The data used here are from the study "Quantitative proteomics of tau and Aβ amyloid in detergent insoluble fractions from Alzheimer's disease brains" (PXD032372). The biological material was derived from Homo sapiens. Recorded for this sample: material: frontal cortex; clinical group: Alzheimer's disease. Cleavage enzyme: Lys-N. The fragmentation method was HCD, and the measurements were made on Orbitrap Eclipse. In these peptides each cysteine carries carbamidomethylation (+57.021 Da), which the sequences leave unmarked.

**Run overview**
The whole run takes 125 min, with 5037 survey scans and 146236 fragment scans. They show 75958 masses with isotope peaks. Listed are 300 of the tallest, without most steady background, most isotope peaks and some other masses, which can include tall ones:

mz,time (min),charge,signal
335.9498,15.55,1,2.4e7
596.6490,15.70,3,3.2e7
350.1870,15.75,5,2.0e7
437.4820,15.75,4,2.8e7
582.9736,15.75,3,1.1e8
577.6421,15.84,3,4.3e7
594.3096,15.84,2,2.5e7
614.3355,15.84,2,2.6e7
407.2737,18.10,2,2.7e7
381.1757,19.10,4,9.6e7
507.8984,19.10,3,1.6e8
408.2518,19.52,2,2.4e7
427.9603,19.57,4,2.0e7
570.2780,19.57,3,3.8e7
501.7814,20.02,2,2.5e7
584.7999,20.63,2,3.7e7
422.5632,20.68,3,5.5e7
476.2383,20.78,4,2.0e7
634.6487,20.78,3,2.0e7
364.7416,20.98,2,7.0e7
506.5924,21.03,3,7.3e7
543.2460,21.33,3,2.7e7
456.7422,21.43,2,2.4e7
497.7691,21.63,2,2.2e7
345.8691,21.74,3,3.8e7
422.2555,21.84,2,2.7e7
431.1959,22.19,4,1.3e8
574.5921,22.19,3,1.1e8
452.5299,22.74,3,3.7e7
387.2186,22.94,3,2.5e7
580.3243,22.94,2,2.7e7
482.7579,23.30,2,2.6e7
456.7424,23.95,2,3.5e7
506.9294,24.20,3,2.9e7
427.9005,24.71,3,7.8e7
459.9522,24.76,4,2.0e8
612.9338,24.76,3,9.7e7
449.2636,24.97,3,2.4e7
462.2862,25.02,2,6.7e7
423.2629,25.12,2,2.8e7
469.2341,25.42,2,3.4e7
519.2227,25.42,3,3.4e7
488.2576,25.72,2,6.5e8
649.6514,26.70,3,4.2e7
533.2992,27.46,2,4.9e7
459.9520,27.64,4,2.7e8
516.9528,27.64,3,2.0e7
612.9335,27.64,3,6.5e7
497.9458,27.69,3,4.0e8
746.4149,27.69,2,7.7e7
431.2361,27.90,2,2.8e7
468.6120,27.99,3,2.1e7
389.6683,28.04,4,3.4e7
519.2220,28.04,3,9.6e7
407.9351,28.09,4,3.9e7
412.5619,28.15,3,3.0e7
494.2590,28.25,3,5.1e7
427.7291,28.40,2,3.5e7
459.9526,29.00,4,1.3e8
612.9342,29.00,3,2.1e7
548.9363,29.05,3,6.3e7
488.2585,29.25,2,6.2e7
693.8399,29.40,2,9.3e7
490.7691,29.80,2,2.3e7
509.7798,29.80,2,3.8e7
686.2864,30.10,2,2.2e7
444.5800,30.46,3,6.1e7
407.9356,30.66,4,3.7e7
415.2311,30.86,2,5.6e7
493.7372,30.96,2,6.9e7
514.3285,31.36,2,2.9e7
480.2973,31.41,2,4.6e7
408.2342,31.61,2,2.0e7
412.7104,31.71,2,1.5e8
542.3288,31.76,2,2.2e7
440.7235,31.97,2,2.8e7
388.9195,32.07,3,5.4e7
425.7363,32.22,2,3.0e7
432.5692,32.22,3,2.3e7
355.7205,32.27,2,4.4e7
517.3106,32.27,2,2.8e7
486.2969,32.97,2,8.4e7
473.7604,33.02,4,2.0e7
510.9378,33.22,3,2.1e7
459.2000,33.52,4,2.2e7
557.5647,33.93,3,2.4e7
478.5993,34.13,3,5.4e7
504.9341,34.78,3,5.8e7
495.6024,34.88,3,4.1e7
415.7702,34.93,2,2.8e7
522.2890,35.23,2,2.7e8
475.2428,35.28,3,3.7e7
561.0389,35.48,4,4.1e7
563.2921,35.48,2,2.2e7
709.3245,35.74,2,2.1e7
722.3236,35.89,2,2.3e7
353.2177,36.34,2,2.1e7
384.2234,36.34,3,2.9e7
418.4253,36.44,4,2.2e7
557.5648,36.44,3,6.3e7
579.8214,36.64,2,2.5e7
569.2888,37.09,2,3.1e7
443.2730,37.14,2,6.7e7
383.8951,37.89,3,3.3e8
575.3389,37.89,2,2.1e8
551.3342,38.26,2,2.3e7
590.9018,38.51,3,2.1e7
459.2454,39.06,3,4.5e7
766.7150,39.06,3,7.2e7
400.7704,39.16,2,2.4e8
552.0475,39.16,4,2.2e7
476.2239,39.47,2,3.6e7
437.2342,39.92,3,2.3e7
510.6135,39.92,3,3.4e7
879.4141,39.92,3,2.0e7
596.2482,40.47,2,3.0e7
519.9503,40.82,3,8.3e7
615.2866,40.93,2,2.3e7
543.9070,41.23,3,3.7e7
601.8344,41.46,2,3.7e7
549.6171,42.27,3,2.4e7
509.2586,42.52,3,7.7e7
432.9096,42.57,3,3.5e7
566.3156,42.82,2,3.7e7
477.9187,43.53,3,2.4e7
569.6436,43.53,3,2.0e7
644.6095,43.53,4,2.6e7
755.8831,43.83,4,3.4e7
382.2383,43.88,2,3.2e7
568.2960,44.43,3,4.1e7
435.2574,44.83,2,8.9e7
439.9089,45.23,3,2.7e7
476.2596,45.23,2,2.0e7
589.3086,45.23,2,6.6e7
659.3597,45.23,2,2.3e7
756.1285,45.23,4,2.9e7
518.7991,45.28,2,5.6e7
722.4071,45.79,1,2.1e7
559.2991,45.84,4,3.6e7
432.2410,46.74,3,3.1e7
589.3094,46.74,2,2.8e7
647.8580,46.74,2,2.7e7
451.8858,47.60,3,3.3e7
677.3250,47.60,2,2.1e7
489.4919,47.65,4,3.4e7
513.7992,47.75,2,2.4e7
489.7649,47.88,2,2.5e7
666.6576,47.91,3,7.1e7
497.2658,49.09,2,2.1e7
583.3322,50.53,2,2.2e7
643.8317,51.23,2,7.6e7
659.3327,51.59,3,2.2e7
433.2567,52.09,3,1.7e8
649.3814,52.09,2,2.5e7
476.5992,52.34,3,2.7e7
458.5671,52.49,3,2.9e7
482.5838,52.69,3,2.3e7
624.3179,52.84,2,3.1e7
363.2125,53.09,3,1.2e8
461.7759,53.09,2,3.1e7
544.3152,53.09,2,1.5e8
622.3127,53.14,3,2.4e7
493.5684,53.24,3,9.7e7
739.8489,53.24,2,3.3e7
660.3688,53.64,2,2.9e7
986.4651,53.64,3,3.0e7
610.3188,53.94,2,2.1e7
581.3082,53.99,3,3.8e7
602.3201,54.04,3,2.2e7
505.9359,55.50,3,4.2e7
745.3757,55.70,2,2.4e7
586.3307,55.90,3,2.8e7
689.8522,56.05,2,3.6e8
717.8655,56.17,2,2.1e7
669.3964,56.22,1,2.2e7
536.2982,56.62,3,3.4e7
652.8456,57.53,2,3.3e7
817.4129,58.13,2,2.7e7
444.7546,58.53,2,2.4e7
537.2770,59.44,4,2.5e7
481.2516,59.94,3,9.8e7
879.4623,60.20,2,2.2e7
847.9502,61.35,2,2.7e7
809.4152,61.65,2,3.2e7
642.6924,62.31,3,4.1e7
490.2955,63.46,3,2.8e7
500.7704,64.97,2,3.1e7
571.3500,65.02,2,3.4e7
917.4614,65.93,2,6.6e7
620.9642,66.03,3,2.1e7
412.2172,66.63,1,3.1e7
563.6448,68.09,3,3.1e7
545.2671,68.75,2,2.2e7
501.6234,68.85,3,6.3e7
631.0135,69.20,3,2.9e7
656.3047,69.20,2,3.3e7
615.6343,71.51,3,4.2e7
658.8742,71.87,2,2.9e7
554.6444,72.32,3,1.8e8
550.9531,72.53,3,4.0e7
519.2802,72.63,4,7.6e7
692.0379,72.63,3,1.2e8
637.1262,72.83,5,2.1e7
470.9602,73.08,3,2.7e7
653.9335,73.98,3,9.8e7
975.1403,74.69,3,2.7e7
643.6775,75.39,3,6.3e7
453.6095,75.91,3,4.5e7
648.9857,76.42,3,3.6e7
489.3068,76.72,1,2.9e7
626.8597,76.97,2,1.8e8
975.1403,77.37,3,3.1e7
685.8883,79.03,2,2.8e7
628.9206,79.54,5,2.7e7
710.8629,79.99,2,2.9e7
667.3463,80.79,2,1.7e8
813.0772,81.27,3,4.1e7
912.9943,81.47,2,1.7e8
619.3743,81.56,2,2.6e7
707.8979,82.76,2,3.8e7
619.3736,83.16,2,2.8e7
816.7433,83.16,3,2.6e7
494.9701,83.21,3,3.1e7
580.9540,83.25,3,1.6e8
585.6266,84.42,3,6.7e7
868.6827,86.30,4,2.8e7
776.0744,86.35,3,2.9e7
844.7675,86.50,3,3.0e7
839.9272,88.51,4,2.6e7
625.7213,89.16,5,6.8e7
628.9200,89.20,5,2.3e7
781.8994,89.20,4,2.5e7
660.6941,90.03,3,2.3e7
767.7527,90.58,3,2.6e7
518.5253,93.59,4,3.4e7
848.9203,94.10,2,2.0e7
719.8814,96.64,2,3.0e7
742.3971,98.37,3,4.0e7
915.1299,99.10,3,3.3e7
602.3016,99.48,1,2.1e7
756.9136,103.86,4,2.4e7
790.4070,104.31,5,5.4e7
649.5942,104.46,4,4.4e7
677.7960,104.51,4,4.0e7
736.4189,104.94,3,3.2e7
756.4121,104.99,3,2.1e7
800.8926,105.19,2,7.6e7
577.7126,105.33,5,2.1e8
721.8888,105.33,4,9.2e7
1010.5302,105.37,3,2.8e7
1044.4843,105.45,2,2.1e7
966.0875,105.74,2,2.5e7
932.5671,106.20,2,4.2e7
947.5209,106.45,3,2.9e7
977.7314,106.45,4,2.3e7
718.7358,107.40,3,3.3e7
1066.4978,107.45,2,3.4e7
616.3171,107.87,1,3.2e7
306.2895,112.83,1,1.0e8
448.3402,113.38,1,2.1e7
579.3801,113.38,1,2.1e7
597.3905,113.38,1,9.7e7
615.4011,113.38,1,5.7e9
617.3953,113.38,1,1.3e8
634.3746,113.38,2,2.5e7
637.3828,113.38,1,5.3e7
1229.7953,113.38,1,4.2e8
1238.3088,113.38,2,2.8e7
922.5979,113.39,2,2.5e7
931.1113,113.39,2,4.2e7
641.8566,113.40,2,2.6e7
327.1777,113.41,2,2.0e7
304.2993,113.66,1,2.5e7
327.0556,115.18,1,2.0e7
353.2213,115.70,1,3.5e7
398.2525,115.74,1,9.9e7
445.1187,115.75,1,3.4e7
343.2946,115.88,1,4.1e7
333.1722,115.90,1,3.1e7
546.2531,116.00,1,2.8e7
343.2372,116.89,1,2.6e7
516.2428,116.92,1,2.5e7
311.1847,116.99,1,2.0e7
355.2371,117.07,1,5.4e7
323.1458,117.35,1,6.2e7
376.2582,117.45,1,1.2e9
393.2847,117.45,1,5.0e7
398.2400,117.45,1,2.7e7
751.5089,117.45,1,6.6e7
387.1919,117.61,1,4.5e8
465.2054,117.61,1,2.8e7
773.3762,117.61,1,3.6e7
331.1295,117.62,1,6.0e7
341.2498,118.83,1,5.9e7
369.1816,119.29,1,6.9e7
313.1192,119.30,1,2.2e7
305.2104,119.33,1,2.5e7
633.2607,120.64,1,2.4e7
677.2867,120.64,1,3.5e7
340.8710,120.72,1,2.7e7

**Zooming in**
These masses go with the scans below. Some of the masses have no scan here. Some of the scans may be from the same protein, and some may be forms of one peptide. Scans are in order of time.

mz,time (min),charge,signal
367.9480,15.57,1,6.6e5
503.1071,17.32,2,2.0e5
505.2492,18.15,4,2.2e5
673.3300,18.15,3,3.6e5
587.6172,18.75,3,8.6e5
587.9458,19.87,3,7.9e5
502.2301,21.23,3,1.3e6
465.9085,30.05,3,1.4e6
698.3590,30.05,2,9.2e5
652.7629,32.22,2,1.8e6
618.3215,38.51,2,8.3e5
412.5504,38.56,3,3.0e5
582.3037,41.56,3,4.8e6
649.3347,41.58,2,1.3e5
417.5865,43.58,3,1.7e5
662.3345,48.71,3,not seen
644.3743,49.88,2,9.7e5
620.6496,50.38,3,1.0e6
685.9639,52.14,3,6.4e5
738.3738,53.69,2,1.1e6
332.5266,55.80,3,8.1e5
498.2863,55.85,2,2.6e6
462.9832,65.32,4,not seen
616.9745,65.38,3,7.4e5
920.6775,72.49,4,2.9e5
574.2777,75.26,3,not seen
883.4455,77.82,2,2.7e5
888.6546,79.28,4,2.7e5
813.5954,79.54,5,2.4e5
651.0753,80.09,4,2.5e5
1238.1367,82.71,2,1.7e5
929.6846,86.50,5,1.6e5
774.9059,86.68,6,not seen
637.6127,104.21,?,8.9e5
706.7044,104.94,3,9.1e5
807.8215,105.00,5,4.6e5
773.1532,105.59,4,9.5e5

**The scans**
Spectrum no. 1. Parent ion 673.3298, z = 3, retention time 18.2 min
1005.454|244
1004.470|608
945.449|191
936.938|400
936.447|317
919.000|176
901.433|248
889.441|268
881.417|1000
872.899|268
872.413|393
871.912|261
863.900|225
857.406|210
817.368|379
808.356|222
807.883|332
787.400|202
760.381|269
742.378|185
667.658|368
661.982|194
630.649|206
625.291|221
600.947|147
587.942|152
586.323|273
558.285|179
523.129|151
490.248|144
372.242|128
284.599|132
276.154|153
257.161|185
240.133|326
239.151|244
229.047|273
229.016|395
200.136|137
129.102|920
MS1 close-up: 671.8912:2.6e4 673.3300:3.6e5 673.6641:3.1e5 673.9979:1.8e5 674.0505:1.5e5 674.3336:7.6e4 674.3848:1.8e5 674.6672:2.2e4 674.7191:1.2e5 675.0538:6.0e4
Identified fragments: y2 276.154 | y6 760.381 | y7 889.441 | y8 1004.470 | y14²⁺ 817.368 | y15²⁺ 881.417 | y16²⁺ 945.449 | b2 257.161 | b7 787.400 | b8 901.433 | b14²⁺ 807.883 | b15²⁺ 871.912 | y6-H2O 742.378 | y7-NH3 872.413 | y14-H2O²⁺ 808.356 | y15-NH3²⁺ 872.899 | y16-H2O²⁺ 936.447 | y16-NH3²⁺ 936.938 | b2-H2O 239.151 | b2-NH3 240.133 | prec-NH3³⁺ 667.658
Match: KQKGSEENLDEAREQKE (prob. 0.99)

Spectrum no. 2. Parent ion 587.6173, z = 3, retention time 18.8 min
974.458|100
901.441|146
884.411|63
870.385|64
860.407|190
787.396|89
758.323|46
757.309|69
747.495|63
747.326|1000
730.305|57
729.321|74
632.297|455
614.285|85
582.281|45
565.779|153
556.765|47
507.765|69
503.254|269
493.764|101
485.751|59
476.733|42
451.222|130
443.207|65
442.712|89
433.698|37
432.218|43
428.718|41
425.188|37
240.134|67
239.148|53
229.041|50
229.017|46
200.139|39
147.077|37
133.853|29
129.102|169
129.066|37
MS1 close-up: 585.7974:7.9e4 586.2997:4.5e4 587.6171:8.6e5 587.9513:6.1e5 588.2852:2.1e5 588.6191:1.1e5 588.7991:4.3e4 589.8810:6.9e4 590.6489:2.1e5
Compared with scan 1, the neutral mass is about 257.14 Da lighter. The peaks in common include scan 1's b7 and b8. Moved by the same mass: that scan's y6 to 503.254 (y4 here), y7 to 632.297 (y5 here), y8 to 747.326 (y6 here).
Identified fragments: y1 147.077 | y3 432.218 | y4 503.254 | y5 632.297 | y6 747.326 | y7 860.407 | y8 974.458 | b7 787.396 | b8 901.441 | b8²⁺ 451.222 | b9²⁺ 507.765 | y1-H2O 129.066 | y5-H2O 614.285 | y6-H2O 729.321 | y6-NH3 730.305 | b2-H2O 239.148 | b2-NH3 240.134 | b8-NH3 884.411 | b8-NH3²⁺ 442.712 | b10-NH3²⁺ 556.765
Match: KQKGSEENLDEAREQ (prob. 0.99)

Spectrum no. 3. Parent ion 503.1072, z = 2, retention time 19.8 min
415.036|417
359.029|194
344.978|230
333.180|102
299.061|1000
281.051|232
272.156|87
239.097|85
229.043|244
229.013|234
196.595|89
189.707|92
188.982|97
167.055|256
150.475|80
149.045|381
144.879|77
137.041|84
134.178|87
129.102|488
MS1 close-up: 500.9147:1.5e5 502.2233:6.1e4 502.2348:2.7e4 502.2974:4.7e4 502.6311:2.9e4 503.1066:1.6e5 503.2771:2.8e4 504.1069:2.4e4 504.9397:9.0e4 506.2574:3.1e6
Identified fragments: no ion series assigned
Match: unassigned

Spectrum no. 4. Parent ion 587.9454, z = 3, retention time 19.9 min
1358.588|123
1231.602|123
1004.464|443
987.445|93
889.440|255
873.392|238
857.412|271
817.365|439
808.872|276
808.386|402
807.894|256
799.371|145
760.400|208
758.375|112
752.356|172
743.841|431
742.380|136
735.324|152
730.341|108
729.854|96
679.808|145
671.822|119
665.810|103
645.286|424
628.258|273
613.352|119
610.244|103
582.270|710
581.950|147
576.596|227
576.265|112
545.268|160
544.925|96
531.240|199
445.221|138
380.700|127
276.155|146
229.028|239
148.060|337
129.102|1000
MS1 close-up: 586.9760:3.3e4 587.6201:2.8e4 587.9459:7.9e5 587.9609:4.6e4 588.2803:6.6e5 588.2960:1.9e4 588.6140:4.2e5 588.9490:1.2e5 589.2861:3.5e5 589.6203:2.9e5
Against scan 1, this peptide measures about 256.15 Da lighter. The peaks in common include that scan's y2, y7, y8 and y14²⁺. Moved by the same mass, divided by the ion's charge: scan 1's b7 to 531.240 (b5 here), b8 to 645.286 (b6 here), b14²⁺ to 679.808 (b12²⁺ here), b15²⁺ to 743.841 (b13²⁺ here).
Identified fragments: y1 148.060 | y2 276.155 | y6 760.400 | y6²⁺ 380.700 | y7 889.440 | y7²⁺ 445.221 | y8 1004.464 | y10 1231.602 | y14²⁺ 817.365 | b5 531.240 | b6 645.286 | b7 758.375 | b8 873.392 | b12²⁺ 679.808 | b13²⁺ 743.841 | b14²⁺ 807.894 | y6-H2O 742.380 | y8-NH3 987.445 | y11-H2O²⁺ 671.822 | b6-NH3 628.258 | b13-NH3²⁺ 735.324 | b14-NH3²⁺ 799.371 | prec-H2O³⁺ 581.950 | prec-NH3³⁺ 582.270
Match: KGSEENLDEAREQKE (prob. 0.99)

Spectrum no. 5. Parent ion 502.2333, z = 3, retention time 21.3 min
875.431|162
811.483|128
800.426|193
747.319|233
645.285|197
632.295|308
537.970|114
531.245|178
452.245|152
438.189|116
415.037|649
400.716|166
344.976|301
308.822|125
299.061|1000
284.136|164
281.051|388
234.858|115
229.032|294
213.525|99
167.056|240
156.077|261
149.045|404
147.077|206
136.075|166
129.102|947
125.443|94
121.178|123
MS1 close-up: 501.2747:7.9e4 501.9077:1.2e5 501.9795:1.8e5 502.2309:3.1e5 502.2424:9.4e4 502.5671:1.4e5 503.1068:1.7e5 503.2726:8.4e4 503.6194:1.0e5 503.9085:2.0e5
Relative to scan 2, this peptide measures about 256.15 Da lighter. The peaks in common include that scan's y1, y5 and y6. Shifted by that mass: that scan's b7 to 531.245 (b5 here), b8 to 645.285 (b6 here).
Identified fragments: y1 147.077 | y5 632.295 | y6 747.319 | b5 531.245 | b6 645.285
Match: KGSEENLDEAREQ (prob. 0.90)

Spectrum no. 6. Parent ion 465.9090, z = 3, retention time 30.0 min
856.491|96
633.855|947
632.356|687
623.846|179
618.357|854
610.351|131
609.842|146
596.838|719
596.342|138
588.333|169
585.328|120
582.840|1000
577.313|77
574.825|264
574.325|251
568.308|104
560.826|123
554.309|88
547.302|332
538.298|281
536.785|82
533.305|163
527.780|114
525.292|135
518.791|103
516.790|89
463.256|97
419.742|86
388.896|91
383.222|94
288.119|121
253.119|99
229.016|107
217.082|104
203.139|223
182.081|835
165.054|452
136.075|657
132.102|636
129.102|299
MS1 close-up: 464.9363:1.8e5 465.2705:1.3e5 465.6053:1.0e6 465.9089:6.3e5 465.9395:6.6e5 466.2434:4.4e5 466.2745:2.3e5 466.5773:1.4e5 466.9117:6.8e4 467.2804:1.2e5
Identified fragments: y1 182.081 | y2 253.119 | b2²⁺ 129.102 | b8 856.491 | b10²⁺ 536.785 | b8-H2O²⁺ 419.742 | b9-H2O²⁺ 463.256 | b10-H2O²⁺ 527.780 | EAS internal 288.119 | imm. Y 136.075
Match: KKNSVVEASEAAY (prob. 0.90)

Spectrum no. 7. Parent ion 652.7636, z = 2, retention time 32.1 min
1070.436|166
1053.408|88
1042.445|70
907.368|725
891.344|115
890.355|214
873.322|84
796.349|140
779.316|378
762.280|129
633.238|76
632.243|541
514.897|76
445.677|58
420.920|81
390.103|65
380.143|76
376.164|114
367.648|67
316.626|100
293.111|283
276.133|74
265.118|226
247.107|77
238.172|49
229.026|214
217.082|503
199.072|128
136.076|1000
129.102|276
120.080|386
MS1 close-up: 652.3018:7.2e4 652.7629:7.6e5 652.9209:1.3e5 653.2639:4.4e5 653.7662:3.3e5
Identified fragments: b5 632.243 | b5²⁺ 316.626 | b6 779.316 | b7 907.368 | b8 1070.436 | y2-H2O 217.082 | y3-H2O 380.143 | b6-NH3 762.280 | b7-NH3 890.355 | b7-NH3²⁺ 445.677 | b8-NH3 1053.408 | a8 1042.445 | YE-CO internal 265.118 | FQ internal 276.133 | YE internal 293.111 | imm. F 120.080 | imm. Y 136.076
Match: KNCNDFQYES (prob. 0.90)

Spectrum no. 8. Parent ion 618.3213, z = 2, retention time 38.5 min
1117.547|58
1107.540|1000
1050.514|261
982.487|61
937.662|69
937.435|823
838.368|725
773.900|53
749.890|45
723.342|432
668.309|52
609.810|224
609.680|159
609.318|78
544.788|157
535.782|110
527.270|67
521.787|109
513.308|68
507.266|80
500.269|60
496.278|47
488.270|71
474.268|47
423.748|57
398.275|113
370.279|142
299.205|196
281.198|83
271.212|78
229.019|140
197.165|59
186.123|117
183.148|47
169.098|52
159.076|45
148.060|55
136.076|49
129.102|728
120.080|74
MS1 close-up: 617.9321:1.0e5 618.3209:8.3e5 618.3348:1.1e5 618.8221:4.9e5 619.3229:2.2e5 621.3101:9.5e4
Identified fragments: y4 507.266 | y6 723.342 | y7 838.368 | y8 937.435 | y9 1050.514 | y10 1107.540 | b2 186.123 | b3 299.205 | b4 398.275 | b5 513.308 | b9²⁺ 500.269 | b10²⁺ 535.782 | b2-NH3 169.098 | b3-H2O 281.198 | b5-NH3 496.278 | b9-NH3 982.487 | b10-NH3²⁺ 527.270 | a3 271.212 | a4 370.279 | prec-H2O²⁺ 609.318 | prec-NH3²⁺ 609.810 | imm. F 120.080
Match: KGIVDSERNAF (prob. 0.99)

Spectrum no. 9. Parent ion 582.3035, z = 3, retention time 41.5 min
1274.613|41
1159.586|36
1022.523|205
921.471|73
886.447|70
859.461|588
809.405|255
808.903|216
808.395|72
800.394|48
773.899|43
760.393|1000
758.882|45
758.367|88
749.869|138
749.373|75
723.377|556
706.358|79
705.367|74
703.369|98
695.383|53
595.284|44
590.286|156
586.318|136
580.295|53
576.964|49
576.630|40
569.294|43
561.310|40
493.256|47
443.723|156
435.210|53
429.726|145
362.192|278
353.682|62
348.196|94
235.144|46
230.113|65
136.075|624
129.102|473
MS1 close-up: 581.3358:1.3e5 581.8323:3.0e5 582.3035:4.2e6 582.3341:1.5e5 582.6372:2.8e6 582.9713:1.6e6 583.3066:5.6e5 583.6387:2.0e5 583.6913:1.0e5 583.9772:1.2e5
Identified fragments: y5 590.286 | y6 703.369 | y7 760.393 | y8 859.461 | y9 1022.523 | y10 1159.586 | y10²⁺ 580.295 | y11 1274.613 | y14²⁺ 808.903 | b5 586.318 | b6 723.377 | b6²⁺ 362.192 | b7 886.447 | b7²⁺ 443.723 | b8²⁺ 493.256 | y2-H2O 230.113 | y13-H2O²⁺ 749.373 | y13-NH3²⁺ 749.869 | y14-NH3²⁺ 800.394 | b5-NH3 569.294 | b6-H2O 705.367 | b6-NH3²⁺ 353.682 | b7-NH3²⁺ 435.210 | a6 695.383 | prec-NH3³⁺ 576.630 | imm. Y 136.075 | prec-NH3³⁺ iso1 576.964 | y14²⁺ iso1 809.405
Match: KTQIDHYVGIARDQT (prob. 0.99)

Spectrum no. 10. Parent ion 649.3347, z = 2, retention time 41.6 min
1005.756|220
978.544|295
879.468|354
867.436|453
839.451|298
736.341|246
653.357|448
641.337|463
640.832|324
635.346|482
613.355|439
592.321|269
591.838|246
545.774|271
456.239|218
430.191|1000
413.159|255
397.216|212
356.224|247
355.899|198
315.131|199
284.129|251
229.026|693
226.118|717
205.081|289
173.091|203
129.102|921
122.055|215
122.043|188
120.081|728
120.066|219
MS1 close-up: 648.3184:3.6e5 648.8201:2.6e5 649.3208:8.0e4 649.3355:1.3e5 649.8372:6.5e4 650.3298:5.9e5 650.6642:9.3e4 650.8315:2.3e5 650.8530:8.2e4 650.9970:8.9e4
Identified fragments: y1 120.066 | b6 653.357 | b8 879.468 | b9 978.544 | y2-H2O 173.091 | b6-H2O 635.346 | b10-NH3²⁺ 545.774 | prec-NH3²⁺ 640.832 | prec-NH3²⁺ iso1 641.337
Match: KPGLEQPEVEAT (prob. 0.90)

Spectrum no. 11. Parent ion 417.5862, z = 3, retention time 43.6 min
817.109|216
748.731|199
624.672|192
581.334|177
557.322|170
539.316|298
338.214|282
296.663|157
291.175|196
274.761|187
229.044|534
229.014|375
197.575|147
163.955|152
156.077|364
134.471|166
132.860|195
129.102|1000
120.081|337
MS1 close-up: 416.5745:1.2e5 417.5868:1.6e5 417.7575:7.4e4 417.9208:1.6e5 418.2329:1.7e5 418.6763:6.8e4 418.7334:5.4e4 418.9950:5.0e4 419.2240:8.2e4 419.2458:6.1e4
Identified fragments: y1 156.077 | y5 581.334 | y5²⁺ 291.175 | b5 557.322 | b5-H2O 539.316
Match: KLVDTLPSIKH (prob. 0.90)

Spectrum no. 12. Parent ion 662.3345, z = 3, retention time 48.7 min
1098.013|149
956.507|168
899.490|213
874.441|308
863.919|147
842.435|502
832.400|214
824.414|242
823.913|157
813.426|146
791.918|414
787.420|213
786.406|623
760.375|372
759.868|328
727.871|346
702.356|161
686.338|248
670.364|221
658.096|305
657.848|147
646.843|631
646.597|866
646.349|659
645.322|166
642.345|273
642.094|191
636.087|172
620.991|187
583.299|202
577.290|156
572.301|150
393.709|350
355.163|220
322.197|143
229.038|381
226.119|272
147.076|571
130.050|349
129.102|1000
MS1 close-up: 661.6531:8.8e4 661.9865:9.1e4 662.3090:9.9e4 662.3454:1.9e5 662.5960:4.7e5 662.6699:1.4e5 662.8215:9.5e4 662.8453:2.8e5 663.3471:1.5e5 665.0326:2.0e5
Identified fragments: y1 147.076 | b13²⁺ 686.338 | y1-NH3 130.050 | b11-H2O²⁺ 577.290
Match: KRASPNSDDTVLSPQELQ (prob. 0.60) / TGEGRVSVIEQLLDEGADP (prob. 0.10)
The evidence is split between these peptides.

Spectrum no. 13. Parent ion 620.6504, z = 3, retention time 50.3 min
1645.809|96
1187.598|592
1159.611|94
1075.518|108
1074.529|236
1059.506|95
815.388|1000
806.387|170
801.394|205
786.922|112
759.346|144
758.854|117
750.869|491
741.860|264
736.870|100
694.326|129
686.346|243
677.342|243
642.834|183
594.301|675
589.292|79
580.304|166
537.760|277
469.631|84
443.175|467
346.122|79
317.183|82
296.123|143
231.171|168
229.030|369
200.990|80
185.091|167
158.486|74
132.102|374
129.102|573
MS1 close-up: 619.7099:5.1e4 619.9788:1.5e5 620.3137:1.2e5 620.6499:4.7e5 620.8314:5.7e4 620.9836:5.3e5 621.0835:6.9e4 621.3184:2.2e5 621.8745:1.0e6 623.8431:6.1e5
Identified fragments: y1 132.102 | y2 231.171 | b3 317.183 | b10 1074.529 | b10²⁺ 537.760 | b11 1187.598 | b11²⁺ 594.301 | b12²⁺ 642.834 | b13²⁺ 686.346 | b14²⁺ 750.869 | b15²⁺ 815.388 | b13-H2O²⁺ 677.342 | b14-H2O²⁺ 741.860 | b15-H2O²⁺ 806.387 | a11 1159.611 | PS internal 185.091 | SEE internal 346.122 | PSEE internal 443.175
Match: KSTSAQRDAELPSEEVL (prob. 0.99)

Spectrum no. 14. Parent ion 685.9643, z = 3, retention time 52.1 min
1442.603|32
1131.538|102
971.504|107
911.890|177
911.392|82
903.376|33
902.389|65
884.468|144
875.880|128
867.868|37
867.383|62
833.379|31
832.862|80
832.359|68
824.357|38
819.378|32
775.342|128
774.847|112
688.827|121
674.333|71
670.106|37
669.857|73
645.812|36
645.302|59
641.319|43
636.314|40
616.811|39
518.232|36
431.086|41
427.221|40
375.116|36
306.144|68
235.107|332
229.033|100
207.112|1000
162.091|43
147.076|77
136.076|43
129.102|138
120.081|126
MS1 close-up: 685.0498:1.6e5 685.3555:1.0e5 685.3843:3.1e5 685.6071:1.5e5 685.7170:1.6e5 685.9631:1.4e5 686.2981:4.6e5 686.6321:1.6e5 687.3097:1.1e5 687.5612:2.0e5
Identified fragments: y1 147.076 | y4 518.232 | y5 674.333 | y7 884.468 | y8 971.504 | y9 1131.538 | y11²⁺ 645.302 | y12²⁺ 688.827 | y14²⁺ 774.847 | y15²⁺ 832.359 | y16²⁺ 875.880 | y17²⁺ 911.392 | b2 235.107 | b3 306.144 | y17-H2O²⁺ 902.389 | a2 207.112 | SDGD internal 375.116 | imm. F 120.081 | y14²⁺ iso1 775.342 | y15²⁺ iso1 832.862 | y17²⁺ iso1 911.890
Match: SFASDGDSGTCSPLRHSFQ (prob. 0.99)

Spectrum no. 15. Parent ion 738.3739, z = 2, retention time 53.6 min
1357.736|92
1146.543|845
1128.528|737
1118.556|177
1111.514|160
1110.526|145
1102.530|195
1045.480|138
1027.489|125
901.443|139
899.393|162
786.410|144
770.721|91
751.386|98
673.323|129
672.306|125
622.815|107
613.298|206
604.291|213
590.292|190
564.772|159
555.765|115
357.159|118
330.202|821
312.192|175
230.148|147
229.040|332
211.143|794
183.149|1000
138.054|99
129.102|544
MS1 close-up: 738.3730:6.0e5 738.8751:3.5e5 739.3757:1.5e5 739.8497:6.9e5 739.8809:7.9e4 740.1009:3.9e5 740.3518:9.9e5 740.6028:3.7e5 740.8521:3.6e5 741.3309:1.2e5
Identified fragments: y3 330.202 | b2 230.148 | b6 673.323 | b7 786.410 | b8 901.443 | b10 1045.480 | b11 1146.543 | y3-H2O 312.192 | y7-H2O 672.306 | b10-H2O 1027.489 | b11-H2O 1128.528 | b11-H2O²⁺ 564.772 | b12-H2O²⁺ 613.298 | PI-CO internal 183.149 | PI internal 211.143 | PVC internal 357.159
Match: KTPVCSIDGSTPIT (prob. 0.90)

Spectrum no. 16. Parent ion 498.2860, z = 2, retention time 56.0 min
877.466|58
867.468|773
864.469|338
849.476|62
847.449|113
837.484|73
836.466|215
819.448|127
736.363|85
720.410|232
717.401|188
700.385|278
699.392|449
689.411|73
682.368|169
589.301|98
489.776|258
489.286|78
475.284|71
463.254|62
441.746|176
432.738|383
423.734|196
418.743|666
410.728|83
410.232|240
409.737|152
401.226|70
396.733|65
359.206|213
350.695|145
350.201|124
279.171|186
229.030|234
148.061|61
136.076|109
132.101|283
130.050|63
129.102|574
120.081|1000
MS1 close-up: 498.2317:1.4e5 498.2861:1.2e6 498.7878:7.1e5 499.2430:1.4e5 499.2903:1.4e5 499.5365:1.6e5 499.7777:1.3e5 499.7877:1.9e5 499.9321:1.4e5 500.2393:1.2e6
Identified fragments: y1 132.101 | y2 279.171 | y4 463.254 | y7 867.468 | b6 717.401 | b6²⁺ 359.206 | b7 864.469 | b7²⁺ 432.738 | b6-H2O 699.392 | b6-H2O²⁺ 350.201 | b6-NH3²⁺ 350.695 | b7-NH3 847.449 | b7-H2O²⁺ 423.734 | a6 689.411 | prec-NH3²⁺ 489.776 | imm. F 120.081
Match: KFRTPSFL (prob. 0.99)

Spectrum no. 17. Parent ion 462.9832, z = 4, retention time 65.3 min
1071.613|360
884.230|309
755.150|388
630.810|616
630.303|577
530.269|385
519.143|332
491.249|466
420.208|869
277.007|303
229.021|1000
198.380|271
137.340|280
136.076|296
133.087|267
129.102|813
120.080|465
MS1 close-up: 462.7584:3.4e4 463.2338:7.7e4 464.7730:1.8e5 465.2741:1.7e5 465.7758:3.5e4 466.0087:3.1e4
Identified fragments: y4 420.208 | y5 491.249 | b8²⁺ 530.269 | b10²⁺ 630.303 | y1-H2O 129.102 | imm. Y 136.076 | b10²⁺ iso1 630.810
Match: KGDYYRYLAEVASGEK (prob. 0.90)

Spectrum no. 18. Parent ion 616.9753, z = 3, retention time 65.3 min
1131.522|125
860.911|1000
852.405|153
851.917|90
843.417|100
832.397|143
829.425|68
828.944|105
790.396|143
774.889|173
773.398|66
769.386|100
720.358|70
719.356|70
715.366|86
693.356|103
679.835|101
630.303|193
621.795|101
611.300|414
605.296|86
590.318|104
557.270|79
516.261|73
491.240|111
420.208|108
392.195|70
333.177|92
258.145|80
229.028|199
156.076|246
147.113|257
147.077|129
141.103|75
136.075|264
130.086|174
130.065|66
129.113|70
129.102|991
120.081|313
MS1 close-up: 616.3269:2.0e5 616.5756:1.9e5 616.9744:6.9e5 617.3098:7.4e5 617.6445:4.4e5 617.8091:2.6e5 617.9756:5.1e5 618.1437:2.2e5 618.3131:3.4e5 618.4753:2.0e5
The same neutral mass as scan 17, at another charge and at about the same time. Recurring here: scan 17's b10²⁺, y4 and y5.
Identified fragments: y1 147.113 | y3 333.177 | y4 420.208 | y5 491.240 | y6 590.318 | y7 719.356 | y8 790.396 | y12²⁺ 693.356 | y13²⁺ 774.889 | y14²⁺ 832.397 | y15²⁺ 860.911 | b6²⁺ 392.195 | b10²⁺ 630.303 | b11²⁺ 679.835 | b12²⁺ 715.366 | b15²⁺ 851.917 | y1-H2O 129.102 | y1-NH3 130.086 | y2-H2O 258.145 | y15-NH3²⁺ 852.405 | b9-NH3²⁺ 557.270 | b10-NH3²⁺ 621.795 | prec-NH3³⁺ 611.300 | imm. R 129.113 | imm. Y 136.075
Match: KGDYYRYLAEVASGEK (prob. 0.99)

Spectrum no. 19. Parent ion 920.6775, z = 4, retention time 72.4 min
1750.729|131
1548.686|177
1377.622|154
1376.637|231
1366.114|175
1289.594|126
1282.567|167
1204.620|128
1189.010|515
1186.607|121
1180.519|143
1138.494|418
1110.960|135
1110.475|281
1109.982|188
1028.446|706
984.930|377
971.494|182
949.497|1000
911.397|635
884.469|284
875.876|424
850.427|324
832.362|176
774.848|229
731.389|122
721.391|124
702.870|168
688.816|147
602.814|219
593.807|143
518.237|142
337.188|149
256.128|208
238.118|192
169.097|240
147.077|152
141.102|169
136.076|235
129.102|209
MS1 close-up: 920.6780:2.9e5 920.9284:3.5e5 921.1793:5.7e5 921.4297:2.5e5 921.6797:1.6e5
Relative to scan 14, this peptide measures about 1623.81 Da heavier. The peaks in common include scan 14's y4, y7, y8, y12²⁺, y14²⁺, y15²⁺, y16²⁺ and y17²⁺.
Identified fragments: y1 147.077 | y4 518.237 | y7 884.469 | y8 971.494 | y11 1289.594 | y12 1376.637 | y12²⁺ 688.816 | y14 1548.686 | y14²⁺ 774.848 | y15²⁺ 832.362 | y16 1750.729 | y16²⁺ 875.876 | y17²⁺ 911.397 | y18²⁺ 984.930 | y19²⁺ 1028.446 | y20²⁺ 1109.982 | y21²⁺ 1138.494 | y22²⁺ 1189.010 | y26²⁺ 1366.114 | b2²⁺ 129.102 | b6 721.391 | b7 850.427 | b8 949.497 | b11 1204.620 | b11²⁺ 602.814 | b13²⁺ 702.870 | b14²⁺ 731.389 | y22-NH3²⁺ 1180.519 | b11-H2O 1186.607 | b11-H2O²⁺ 593.807 | PA-CO internal 141.102 | PA internal 169.097 | PAS-H2O internal 238.118 | PAS internal 256.128 | imm. Y 136.076 | y20²⁺ iso1 1110.475
Match: KKYSDVEVPASVTGYSFASDGDSGTCSPLRHSFQ (prob. 0.99)

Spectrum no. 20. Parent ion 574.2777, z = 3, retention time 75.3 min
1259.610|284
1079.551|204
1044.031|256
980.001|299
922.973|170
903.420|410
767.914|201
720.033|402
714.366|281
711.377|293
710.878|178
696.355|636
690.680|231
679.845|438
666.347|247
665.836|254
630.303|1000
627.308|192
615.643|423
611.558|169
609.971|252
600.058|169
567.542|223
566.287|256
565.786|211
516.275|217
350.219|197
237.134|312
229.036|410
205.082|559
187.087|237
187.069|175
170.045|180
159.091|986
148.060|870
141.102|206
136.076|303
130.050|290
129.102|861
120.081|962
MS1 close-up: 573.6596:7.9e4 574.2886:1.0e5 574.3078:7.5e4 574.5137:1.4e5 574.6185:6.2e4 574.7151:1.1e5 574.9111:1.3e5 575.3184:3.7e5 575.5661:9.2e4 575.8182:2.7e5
Against scan 18, this peptide measures about 128.09 Da lighter. Shared peaks include that scan's b10²⁺ and b11²⁺. Shifted by that mass: scan 18's y3 to 205.082 (y2 here).
Identified fragments: y1 148.060 | y2 205.082 | b9²⁺ 565.786 | b10 1259.610 | b10²⁺ 630.303 | b11²⁺ 679.845 | y1-H2O 130.050 | y2-H2O 187.069 | imm. Y 136.076 | b9²⁺ iso1 566.287
Match: KGDYYRYLAEVASGE (prob. 0.90)

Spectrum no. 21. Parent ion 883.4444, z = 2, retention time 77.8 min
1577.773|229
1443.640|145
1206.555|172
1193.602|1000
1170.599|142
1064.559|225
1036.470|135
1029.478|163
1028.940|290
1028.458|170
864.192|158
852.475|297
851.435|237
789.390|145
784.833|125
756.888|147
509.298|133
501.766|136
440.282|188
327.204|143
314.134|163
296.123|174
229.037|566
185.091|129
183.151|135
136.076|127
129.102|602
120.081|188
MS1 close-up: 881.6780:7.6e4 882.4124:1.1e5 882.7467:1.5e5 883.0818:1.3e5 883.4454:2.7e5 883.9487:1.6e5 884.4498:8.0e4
Identified fragments: b3 327.204 | b4 440.282 | b8 852.475 | b10 1064.559 | b11 1193.602 | b15 1577.773 | b15²⁺ 789.390 | EPS-H2O internal 296.123 | EPS internal 314.134
Match: KPTLPDLSPDEPSEALG (prob. 0.90)

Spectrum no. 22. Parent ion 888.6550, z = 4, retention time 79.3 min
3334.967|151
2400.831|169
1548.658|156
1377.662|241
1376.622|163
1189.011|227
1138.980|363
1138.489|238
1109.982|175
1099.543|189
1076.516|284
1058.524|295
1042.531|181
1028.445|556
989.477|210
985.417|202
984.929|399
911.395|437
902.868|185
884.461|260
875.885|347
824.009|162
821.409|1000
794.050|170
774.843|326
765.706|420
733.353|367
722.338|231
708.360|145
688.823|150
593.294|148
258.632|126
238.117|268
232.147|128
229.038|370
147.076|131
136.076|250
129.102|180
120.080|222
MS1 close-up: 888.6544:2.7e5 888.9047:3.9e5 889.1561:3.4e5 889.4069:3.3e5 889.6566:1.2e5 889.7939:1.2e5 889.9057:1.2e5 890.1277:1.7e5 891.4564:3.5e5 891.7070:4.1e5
Relative to scan 19, this peptide measures about 128.09 Da lighter. Shared peaks include that scan's y14²⁺, y16²⁺, y17²⁺, y18²⁺, y19²⁺, y20²⁺, y21²⁺ and y22²⁺. Shifted by that mass: that scan's b6 to 593.294 (b5 here), b7 to 722.338 (b6 here), b8 to 821.409 (b7 here), b11 to 1076.516 (b10 here).
Identified fragments: y1 147.076 | y7 884.461 | y12 1376.622 | y12²⁺ 688.823 | y14 1548.658 | y14²⁺ 774.843 | y16²⁺ 875.885 | y17²⁺ 911.395 | y18²⁺ 984.929 | y19²⁺ 1028.445 | y20²⁺ 1109.982 | y21²⁺ 1138.489 | y22²⁺ 1189.011 | b5 593.294 | b6 722.338 | b7 821.409 | b9 989.477 | b10 1076.516 | y17-NH3²⁺ 902.868 | b10-H2O 1058.524 | imm. F 120.080 | imm. Y 136.076 | y21²⁺ iso1 1138.980
Match: KYSDVEVPASVTGYSFASDGDSGTCSPLRHSFQ (prob. 0.99)

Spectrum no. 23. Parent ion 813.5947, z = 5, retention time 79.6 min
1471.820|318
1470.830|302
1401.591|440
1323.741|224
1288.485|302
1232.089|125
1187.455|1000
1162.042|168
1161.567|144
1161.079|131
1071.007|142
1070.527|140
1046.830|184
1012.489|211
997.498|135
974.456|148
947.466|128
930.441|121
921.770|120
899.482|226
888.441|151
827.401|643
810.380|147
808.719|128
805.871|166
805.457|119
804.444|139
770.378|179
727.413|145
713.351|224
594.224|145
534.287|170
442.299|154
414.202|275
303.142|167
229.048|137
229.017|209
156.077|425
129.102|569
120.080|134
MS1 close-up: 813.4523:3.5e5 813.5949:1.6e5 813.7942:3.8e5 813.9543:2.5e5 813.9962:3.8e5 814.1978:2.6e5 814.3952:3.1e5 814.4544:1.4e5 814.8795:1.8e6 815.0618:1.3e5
Identified fragments: y5 534.287 | y21²⁺ 1161.079 | y23²⁺ 1232.089 | y25³⁺ 888.441 | y30³⁺ 1046.830 | b7 713.351 | b8 827.401 | b8²⁺ 414.202 | b8-NH3 810.380 | imm. F 120.080
Match: KPQGTSNNVSDSSVSLAAGVHCDRPSIPASFPEHPAFLS (prob. 0.60)

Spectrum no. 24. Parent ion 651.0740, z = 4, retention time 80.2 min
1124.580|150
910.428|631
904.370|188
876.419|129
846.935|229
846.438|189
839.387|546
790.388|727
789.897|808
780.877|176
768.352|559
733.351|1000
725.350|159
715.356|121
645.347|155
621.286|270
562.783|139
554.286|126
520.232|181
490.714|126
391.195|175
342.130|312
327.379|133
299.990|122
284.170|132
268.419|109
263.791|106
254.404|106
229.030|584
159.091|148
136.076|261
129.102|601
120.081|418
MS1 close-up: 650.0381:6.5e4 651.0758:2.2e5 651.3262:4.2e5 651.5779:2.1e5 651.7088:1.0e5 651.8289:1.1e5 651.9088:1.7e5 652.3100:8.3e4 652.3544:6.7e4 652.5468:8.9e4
Identified fragments: y3 391.195 | y4 520.232 | y5 621.286 | y6 768.352 | y7 839.387 | y8 910.428 | b10 1124.580 | b10²⁺ 562.783 | b13²⁺ 733.351 | b14²⁺ 789.897 | b15²⁺ 846.438 | b14-H2O²⁺ 780.877 | PED internal 342.130 | imm. F 120.081 | b15²⁺ iso1 846.935
Match: KNVKHIDDSSPEDLIAAFTETRD (prob. 0.90)

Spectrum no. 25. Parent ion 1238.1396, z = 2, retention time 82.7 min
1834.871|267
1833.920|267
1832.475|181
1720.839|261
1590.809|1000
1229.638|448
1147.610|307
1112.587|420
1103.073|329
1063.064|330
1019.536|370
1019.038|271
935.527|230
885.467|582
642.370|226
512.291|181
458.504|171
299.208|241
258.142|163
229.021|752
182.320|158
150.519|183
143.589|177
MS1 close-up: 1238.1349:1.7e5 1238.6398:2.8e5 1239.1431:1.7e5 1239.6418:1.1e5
Identified fragments: y8 935.527 | y14 1590.809 | y16 1833.920 | b3 299.208 | b6 642.370 | b8 885.467 | b18²⁺ 1019.038 | b21²⁺ 1147.610 | b20-H2O²⁺ 1103.073 | prec-NH3²⁺ 1229.638 | b18²⁺ iso1 1019.536
Match: KAVTELNEPLSNEDRNLLSVAY (prob. 0.90)

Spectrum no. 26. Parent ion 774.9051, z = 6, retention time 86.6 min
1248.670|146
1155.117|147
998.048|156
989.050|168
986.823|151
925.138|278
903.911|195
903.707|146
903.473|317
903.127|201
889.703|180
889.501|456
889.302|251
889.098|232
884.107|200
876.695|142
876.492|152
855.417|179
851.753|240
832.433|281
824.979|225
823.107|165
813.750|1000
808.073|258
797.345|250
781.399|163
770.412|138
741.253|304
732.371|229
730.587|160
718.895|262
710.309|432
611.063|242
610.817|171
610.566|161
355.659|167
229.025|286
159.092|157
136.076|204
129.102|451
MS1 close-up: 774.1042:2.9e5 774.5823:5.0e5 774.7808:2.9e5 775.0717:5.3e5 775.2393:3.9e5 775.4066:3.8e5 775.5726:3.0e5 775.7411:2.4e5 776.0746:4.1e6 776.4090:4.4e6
Identified fragments: y12²⁺ 832.433 | y17³⁺ 732.371 | y18³⁺ 781.399 | y19³⁺ 813.750 | y20³⁺ 851.753 | y21³⁺ 884.107 | y22³⁺ 903.127 | b12²⁺ 718.895 | b14²⁺ 824.979 | b18²⁺ 998.048 | b18-H2O²⁺ 989.050 | imm. Y 136.076
Match: KAIIEKEYQPHVIVSTTGPNPFTTLTDRELEEYRREVER (prob. 0.60)

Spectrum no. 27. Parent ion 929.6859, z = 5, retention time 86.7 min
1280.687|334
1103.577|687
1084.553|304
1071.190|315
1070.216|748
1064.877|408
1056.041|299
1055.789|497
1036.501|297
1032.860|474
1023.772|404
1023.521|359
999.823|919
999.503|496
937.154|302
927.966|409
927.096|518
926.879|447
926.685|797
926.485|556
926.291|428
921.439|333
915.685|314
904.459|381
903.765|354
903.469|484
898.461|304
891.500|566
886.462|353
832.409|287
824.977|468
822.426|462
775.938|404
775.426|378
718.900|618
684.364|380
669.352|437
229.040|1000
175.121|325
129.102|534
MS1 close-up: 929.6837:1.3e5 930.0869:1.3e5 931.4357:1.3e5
Identified fragments: y1 175.121 | y25³⁺ 999.503 | y27³⁺ 1070.216 | b11²⁺ 669.352 | b12²⁺ 718.900 | b13²⁺ 775.426 | b14²⁺ 824.977 | b20²⁺ 1103.577 | prec-NH3⁵⁺ 926.291 | prec-NH3⁵⁺ iso1 926.485 | prec-NH3⁵⁺ iso2 926.685 | prec-NH3⁵⁺ iso3 926.879
Match: KAIIEKEYQPHVIVSTTGPNPFTTLTDRELEEYRREVER (prob. 0.60)

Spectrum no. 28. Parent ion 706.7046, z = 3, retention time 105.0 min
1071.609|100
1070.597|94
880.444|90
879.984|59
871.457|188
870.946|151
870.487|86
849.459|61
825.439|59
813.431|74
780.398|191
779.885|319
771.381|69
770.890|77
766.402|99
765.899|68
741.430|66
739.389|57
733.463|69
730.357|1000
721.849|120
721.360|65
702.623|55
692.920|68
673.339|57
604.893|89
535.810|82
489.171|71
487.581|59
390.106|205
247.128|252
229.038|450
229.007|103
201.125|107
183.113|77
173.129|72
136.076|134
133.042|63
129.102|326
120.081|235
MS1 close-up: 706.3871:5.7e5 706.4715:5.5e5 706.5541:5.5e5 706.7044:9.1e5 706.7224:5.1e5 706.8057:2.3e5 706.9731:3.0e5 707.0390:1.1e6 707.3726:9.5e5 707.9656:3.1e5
Identified fragments: y2 247.128 | b7 870.487 | b9 1070.597 | b9²⁺ 535.810 | b12²⁺ 730.357 | b13²⁺ 779.885 | y8-NH3 871.457 | b12-H2O²⁺ 721.360 | b12-NH3²⁺ 721.849 | b13-H2O²⁺ 770.890 | b13-NH3²⁺ 771.381 | b15-H2O²⁺ 870.946 | CND internal 390.106 | VCND internal 489.171 | imm. C(cam) 133.042 | b9 iso1 1071.609
Match: KIEKELETVCNDVLSLLD (prob. 0.90)

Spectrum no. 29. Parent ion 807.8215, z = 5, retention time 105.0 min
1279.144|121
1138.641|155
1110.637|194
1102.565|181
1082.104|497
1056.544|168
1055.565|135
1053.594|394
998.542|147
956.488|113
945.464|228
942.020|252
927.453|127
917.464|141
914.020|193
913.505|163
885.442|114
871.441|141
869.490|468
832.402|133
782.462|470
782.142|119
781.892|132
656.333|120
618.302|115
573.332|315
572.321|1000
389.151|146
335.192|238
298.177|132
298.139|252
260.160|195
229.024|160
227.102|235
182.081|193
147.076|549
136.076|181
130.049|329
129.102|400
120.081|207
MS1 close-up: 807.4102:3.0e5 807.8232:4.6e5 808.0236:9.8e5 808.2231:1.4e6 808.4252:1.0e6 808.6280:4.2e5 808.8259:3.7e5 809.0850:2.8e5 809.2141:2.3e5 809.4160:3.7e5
Identified fragments: y1 147.076 | y2 260.160 | y9 1102.565 | b5 572.321 | b6²⁺ 335.192 | b7 782.462 | b8 869.490 | y1-NH3 130.049 | PEA internal 298.139 | PIS internal 298.177 | imm. Y 136.076
Match: KCGLLPISPEALSLGEVAYHDYHGILVDEEEKVLIQ (prob. 0.60)

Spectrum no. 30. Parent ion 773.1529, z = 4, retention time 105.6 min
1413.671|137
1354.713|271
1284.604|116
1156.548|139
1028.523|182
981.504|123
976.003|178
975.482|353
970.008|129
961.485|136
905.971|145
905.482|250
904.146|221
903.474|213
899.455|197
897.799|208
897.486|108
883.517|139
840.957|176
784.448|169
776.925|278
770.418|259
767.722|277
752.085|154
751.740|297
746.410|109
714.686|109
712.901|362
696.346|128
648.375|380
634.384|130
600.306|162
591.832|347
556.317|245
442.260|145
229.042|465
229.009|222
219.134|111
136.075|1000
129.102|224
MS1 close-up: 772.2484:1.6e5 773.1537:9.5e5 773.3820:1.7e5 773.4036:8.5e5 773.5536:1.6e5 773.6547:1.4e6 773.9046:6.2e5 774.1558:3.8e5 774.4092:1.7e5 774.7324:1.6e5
Identified fragments: y2 219.134 | y8 981.504 | b7 784.448 | b8 883.517 | b8²⁺ 442.260 | b10²⁺ 556.317 | b11²⁺ 591.832 | b12²⁺ 648.375 | b13²⁺ 712.901 | b14²⁺ 776.925 | b15²⁺ 840.957 | b16²⁺ 905.482 | b17²⁺ 970.008 | b24²⁺ 1354.713 | b24³⁺ 903.474 | y12-H2O²⁺ 696.346 | b17-NH3²⁺ 961.485 | imm. Y 136.075
Match: KRTPMGIVLDALEQQEEGINRLTDYIS (prob. 0.99)

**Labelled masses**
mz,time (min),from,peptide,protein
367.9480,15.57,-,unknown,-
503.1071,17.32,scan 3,unknown,-
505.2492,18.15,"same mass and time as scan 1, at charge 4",KQKGSEENLDEAREQKE,ADD1
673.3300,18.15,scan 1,KQKGSEENLDEAREQKE,ADD1
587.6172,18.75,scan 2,KQKGSEENLDEAREQ,ADD1
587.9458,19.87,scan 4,KGSEENLDEAREQKE,ADD1
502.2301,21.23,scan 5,KGSEENLDEAREQ,ADD1
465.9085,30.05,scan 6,KKNSVVEASEAAY,YWHAH
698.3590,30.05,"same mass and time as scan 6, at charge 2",KKNSVVEASEAAY,YWHAH
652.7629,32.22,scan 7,KNCNDFQYES,YWHAH
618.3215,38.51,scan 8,KGIVDSERNAF,RTN3
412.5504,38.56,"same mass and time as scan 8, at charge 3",KGIVDSERNAF,RTN3
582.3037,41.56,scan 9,KTQIDHYVGIARDQT,RTN3
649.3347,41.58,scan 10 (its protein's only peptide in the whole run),KPGLEQPEVEAT,MVK (rests on one peptide)
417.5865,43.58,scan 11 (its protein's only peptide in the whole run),KLVDTLPSIKH,CA5B (rests on one peptide)
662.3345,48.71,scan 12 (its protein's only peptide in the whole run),KRASPNSDDTVLSPQELQ (uncertain),"ARMCX3, if the peptide is right (rests on one peptide)"
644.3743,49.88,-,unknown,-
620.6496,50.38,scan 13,KSTSAQRDAELPSEEVL,RTN3
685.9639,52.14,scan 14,SFASDGDSGTCSPLRHSFQ,ADD1
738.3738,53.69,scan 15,KTPVCSIDGSTPIT,RTN3
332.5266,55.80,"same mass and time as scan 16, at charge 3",KFRTPSFL,ADD1 (or a close relative)
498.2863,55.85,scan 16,KFRTPSFL,ADD1 (or a close relative)
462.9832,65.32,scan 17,KGDYYRYLAEVASGEK,YWHAH
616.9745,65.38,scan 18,KGDYYRYLAEVASGEK,YWHAH
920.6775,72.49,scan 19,KKYSDVEVPASVTGYSFASDGDSGTCSPLRHSFQ,ADD1
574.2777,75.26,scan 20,KGDYYRYLAEVASGE,YWHAH
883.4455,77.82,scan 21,KPTLPDLSPDEPSEALG,ADD1
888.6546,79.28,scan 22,KYSDVEVPASVTGYSFASDGDSGTCSPLRHSFQ,ADD1
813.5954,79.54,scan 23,KPQGTSNNVSDSSVSLAAGVHCDRPSIPASFPEHPAFLS (uncertain),"RTN3, if the peptide is right"
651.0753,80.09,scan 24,KNVKHIDDSSPEDLIAAFTETRD,RTN3
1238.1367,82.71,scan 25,KAVTELNEPLSNEDRNLLSVAY,YWHAH
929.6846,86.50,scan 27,KAIIEKEYQPHVIVSTTGPNPFTTLTDRELEEYRREVER (uncertain),"ADD1, if the peptide is right"
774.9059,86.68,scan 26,KAIIEKEYQPHVIVSTTGPNPFTTLTDRELEEYRREVER (uncertain),"ADD1, if the peptide is right"
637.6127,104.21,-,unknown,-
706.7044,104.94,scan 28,KIEKELETVCNDVLSLLD,YWHAH
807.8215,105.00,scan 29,KCGLLPISPEALSLGEVAYHDYHGILVDEEEKVLIQ (uncertain),"ADD1, if the peptide is right"
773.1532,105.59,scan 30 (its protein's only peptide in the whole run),KRTPMGIVLDALEQQEEGINRLTDYIS,ARL6IP5 (rests on one peptide)

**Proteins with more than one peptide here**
- Scans 1, 2, 4, 5, 14, 16, 19, 21 and 22: 9 peptides of Alpha-adducin (ADD1, P35611). These scans cover residues 405-438, 582-598, 638-654 and 721-728 of its 737 residues. 1 of the peptides could also come from a close relative. Scans 26, 27 and 29 may belong here too.
- Scans 6, 7, 17, 18, 20, 25 and 28: 6 peptides of 14-3-3 protein eta (YWHAH, Q04917). These scans cover residues 28-49, 88-105, 110-119 and 127-154 of its 246 residues.
- Scans 8, 9, 13, 15 and 24: 5 peptides of Reticulon-3 (RTN3, O95197). These scans cover residues 386-399, 641-674, 758-774 and 998-1012 of its 1032 residues. Scan 23 may belong here too.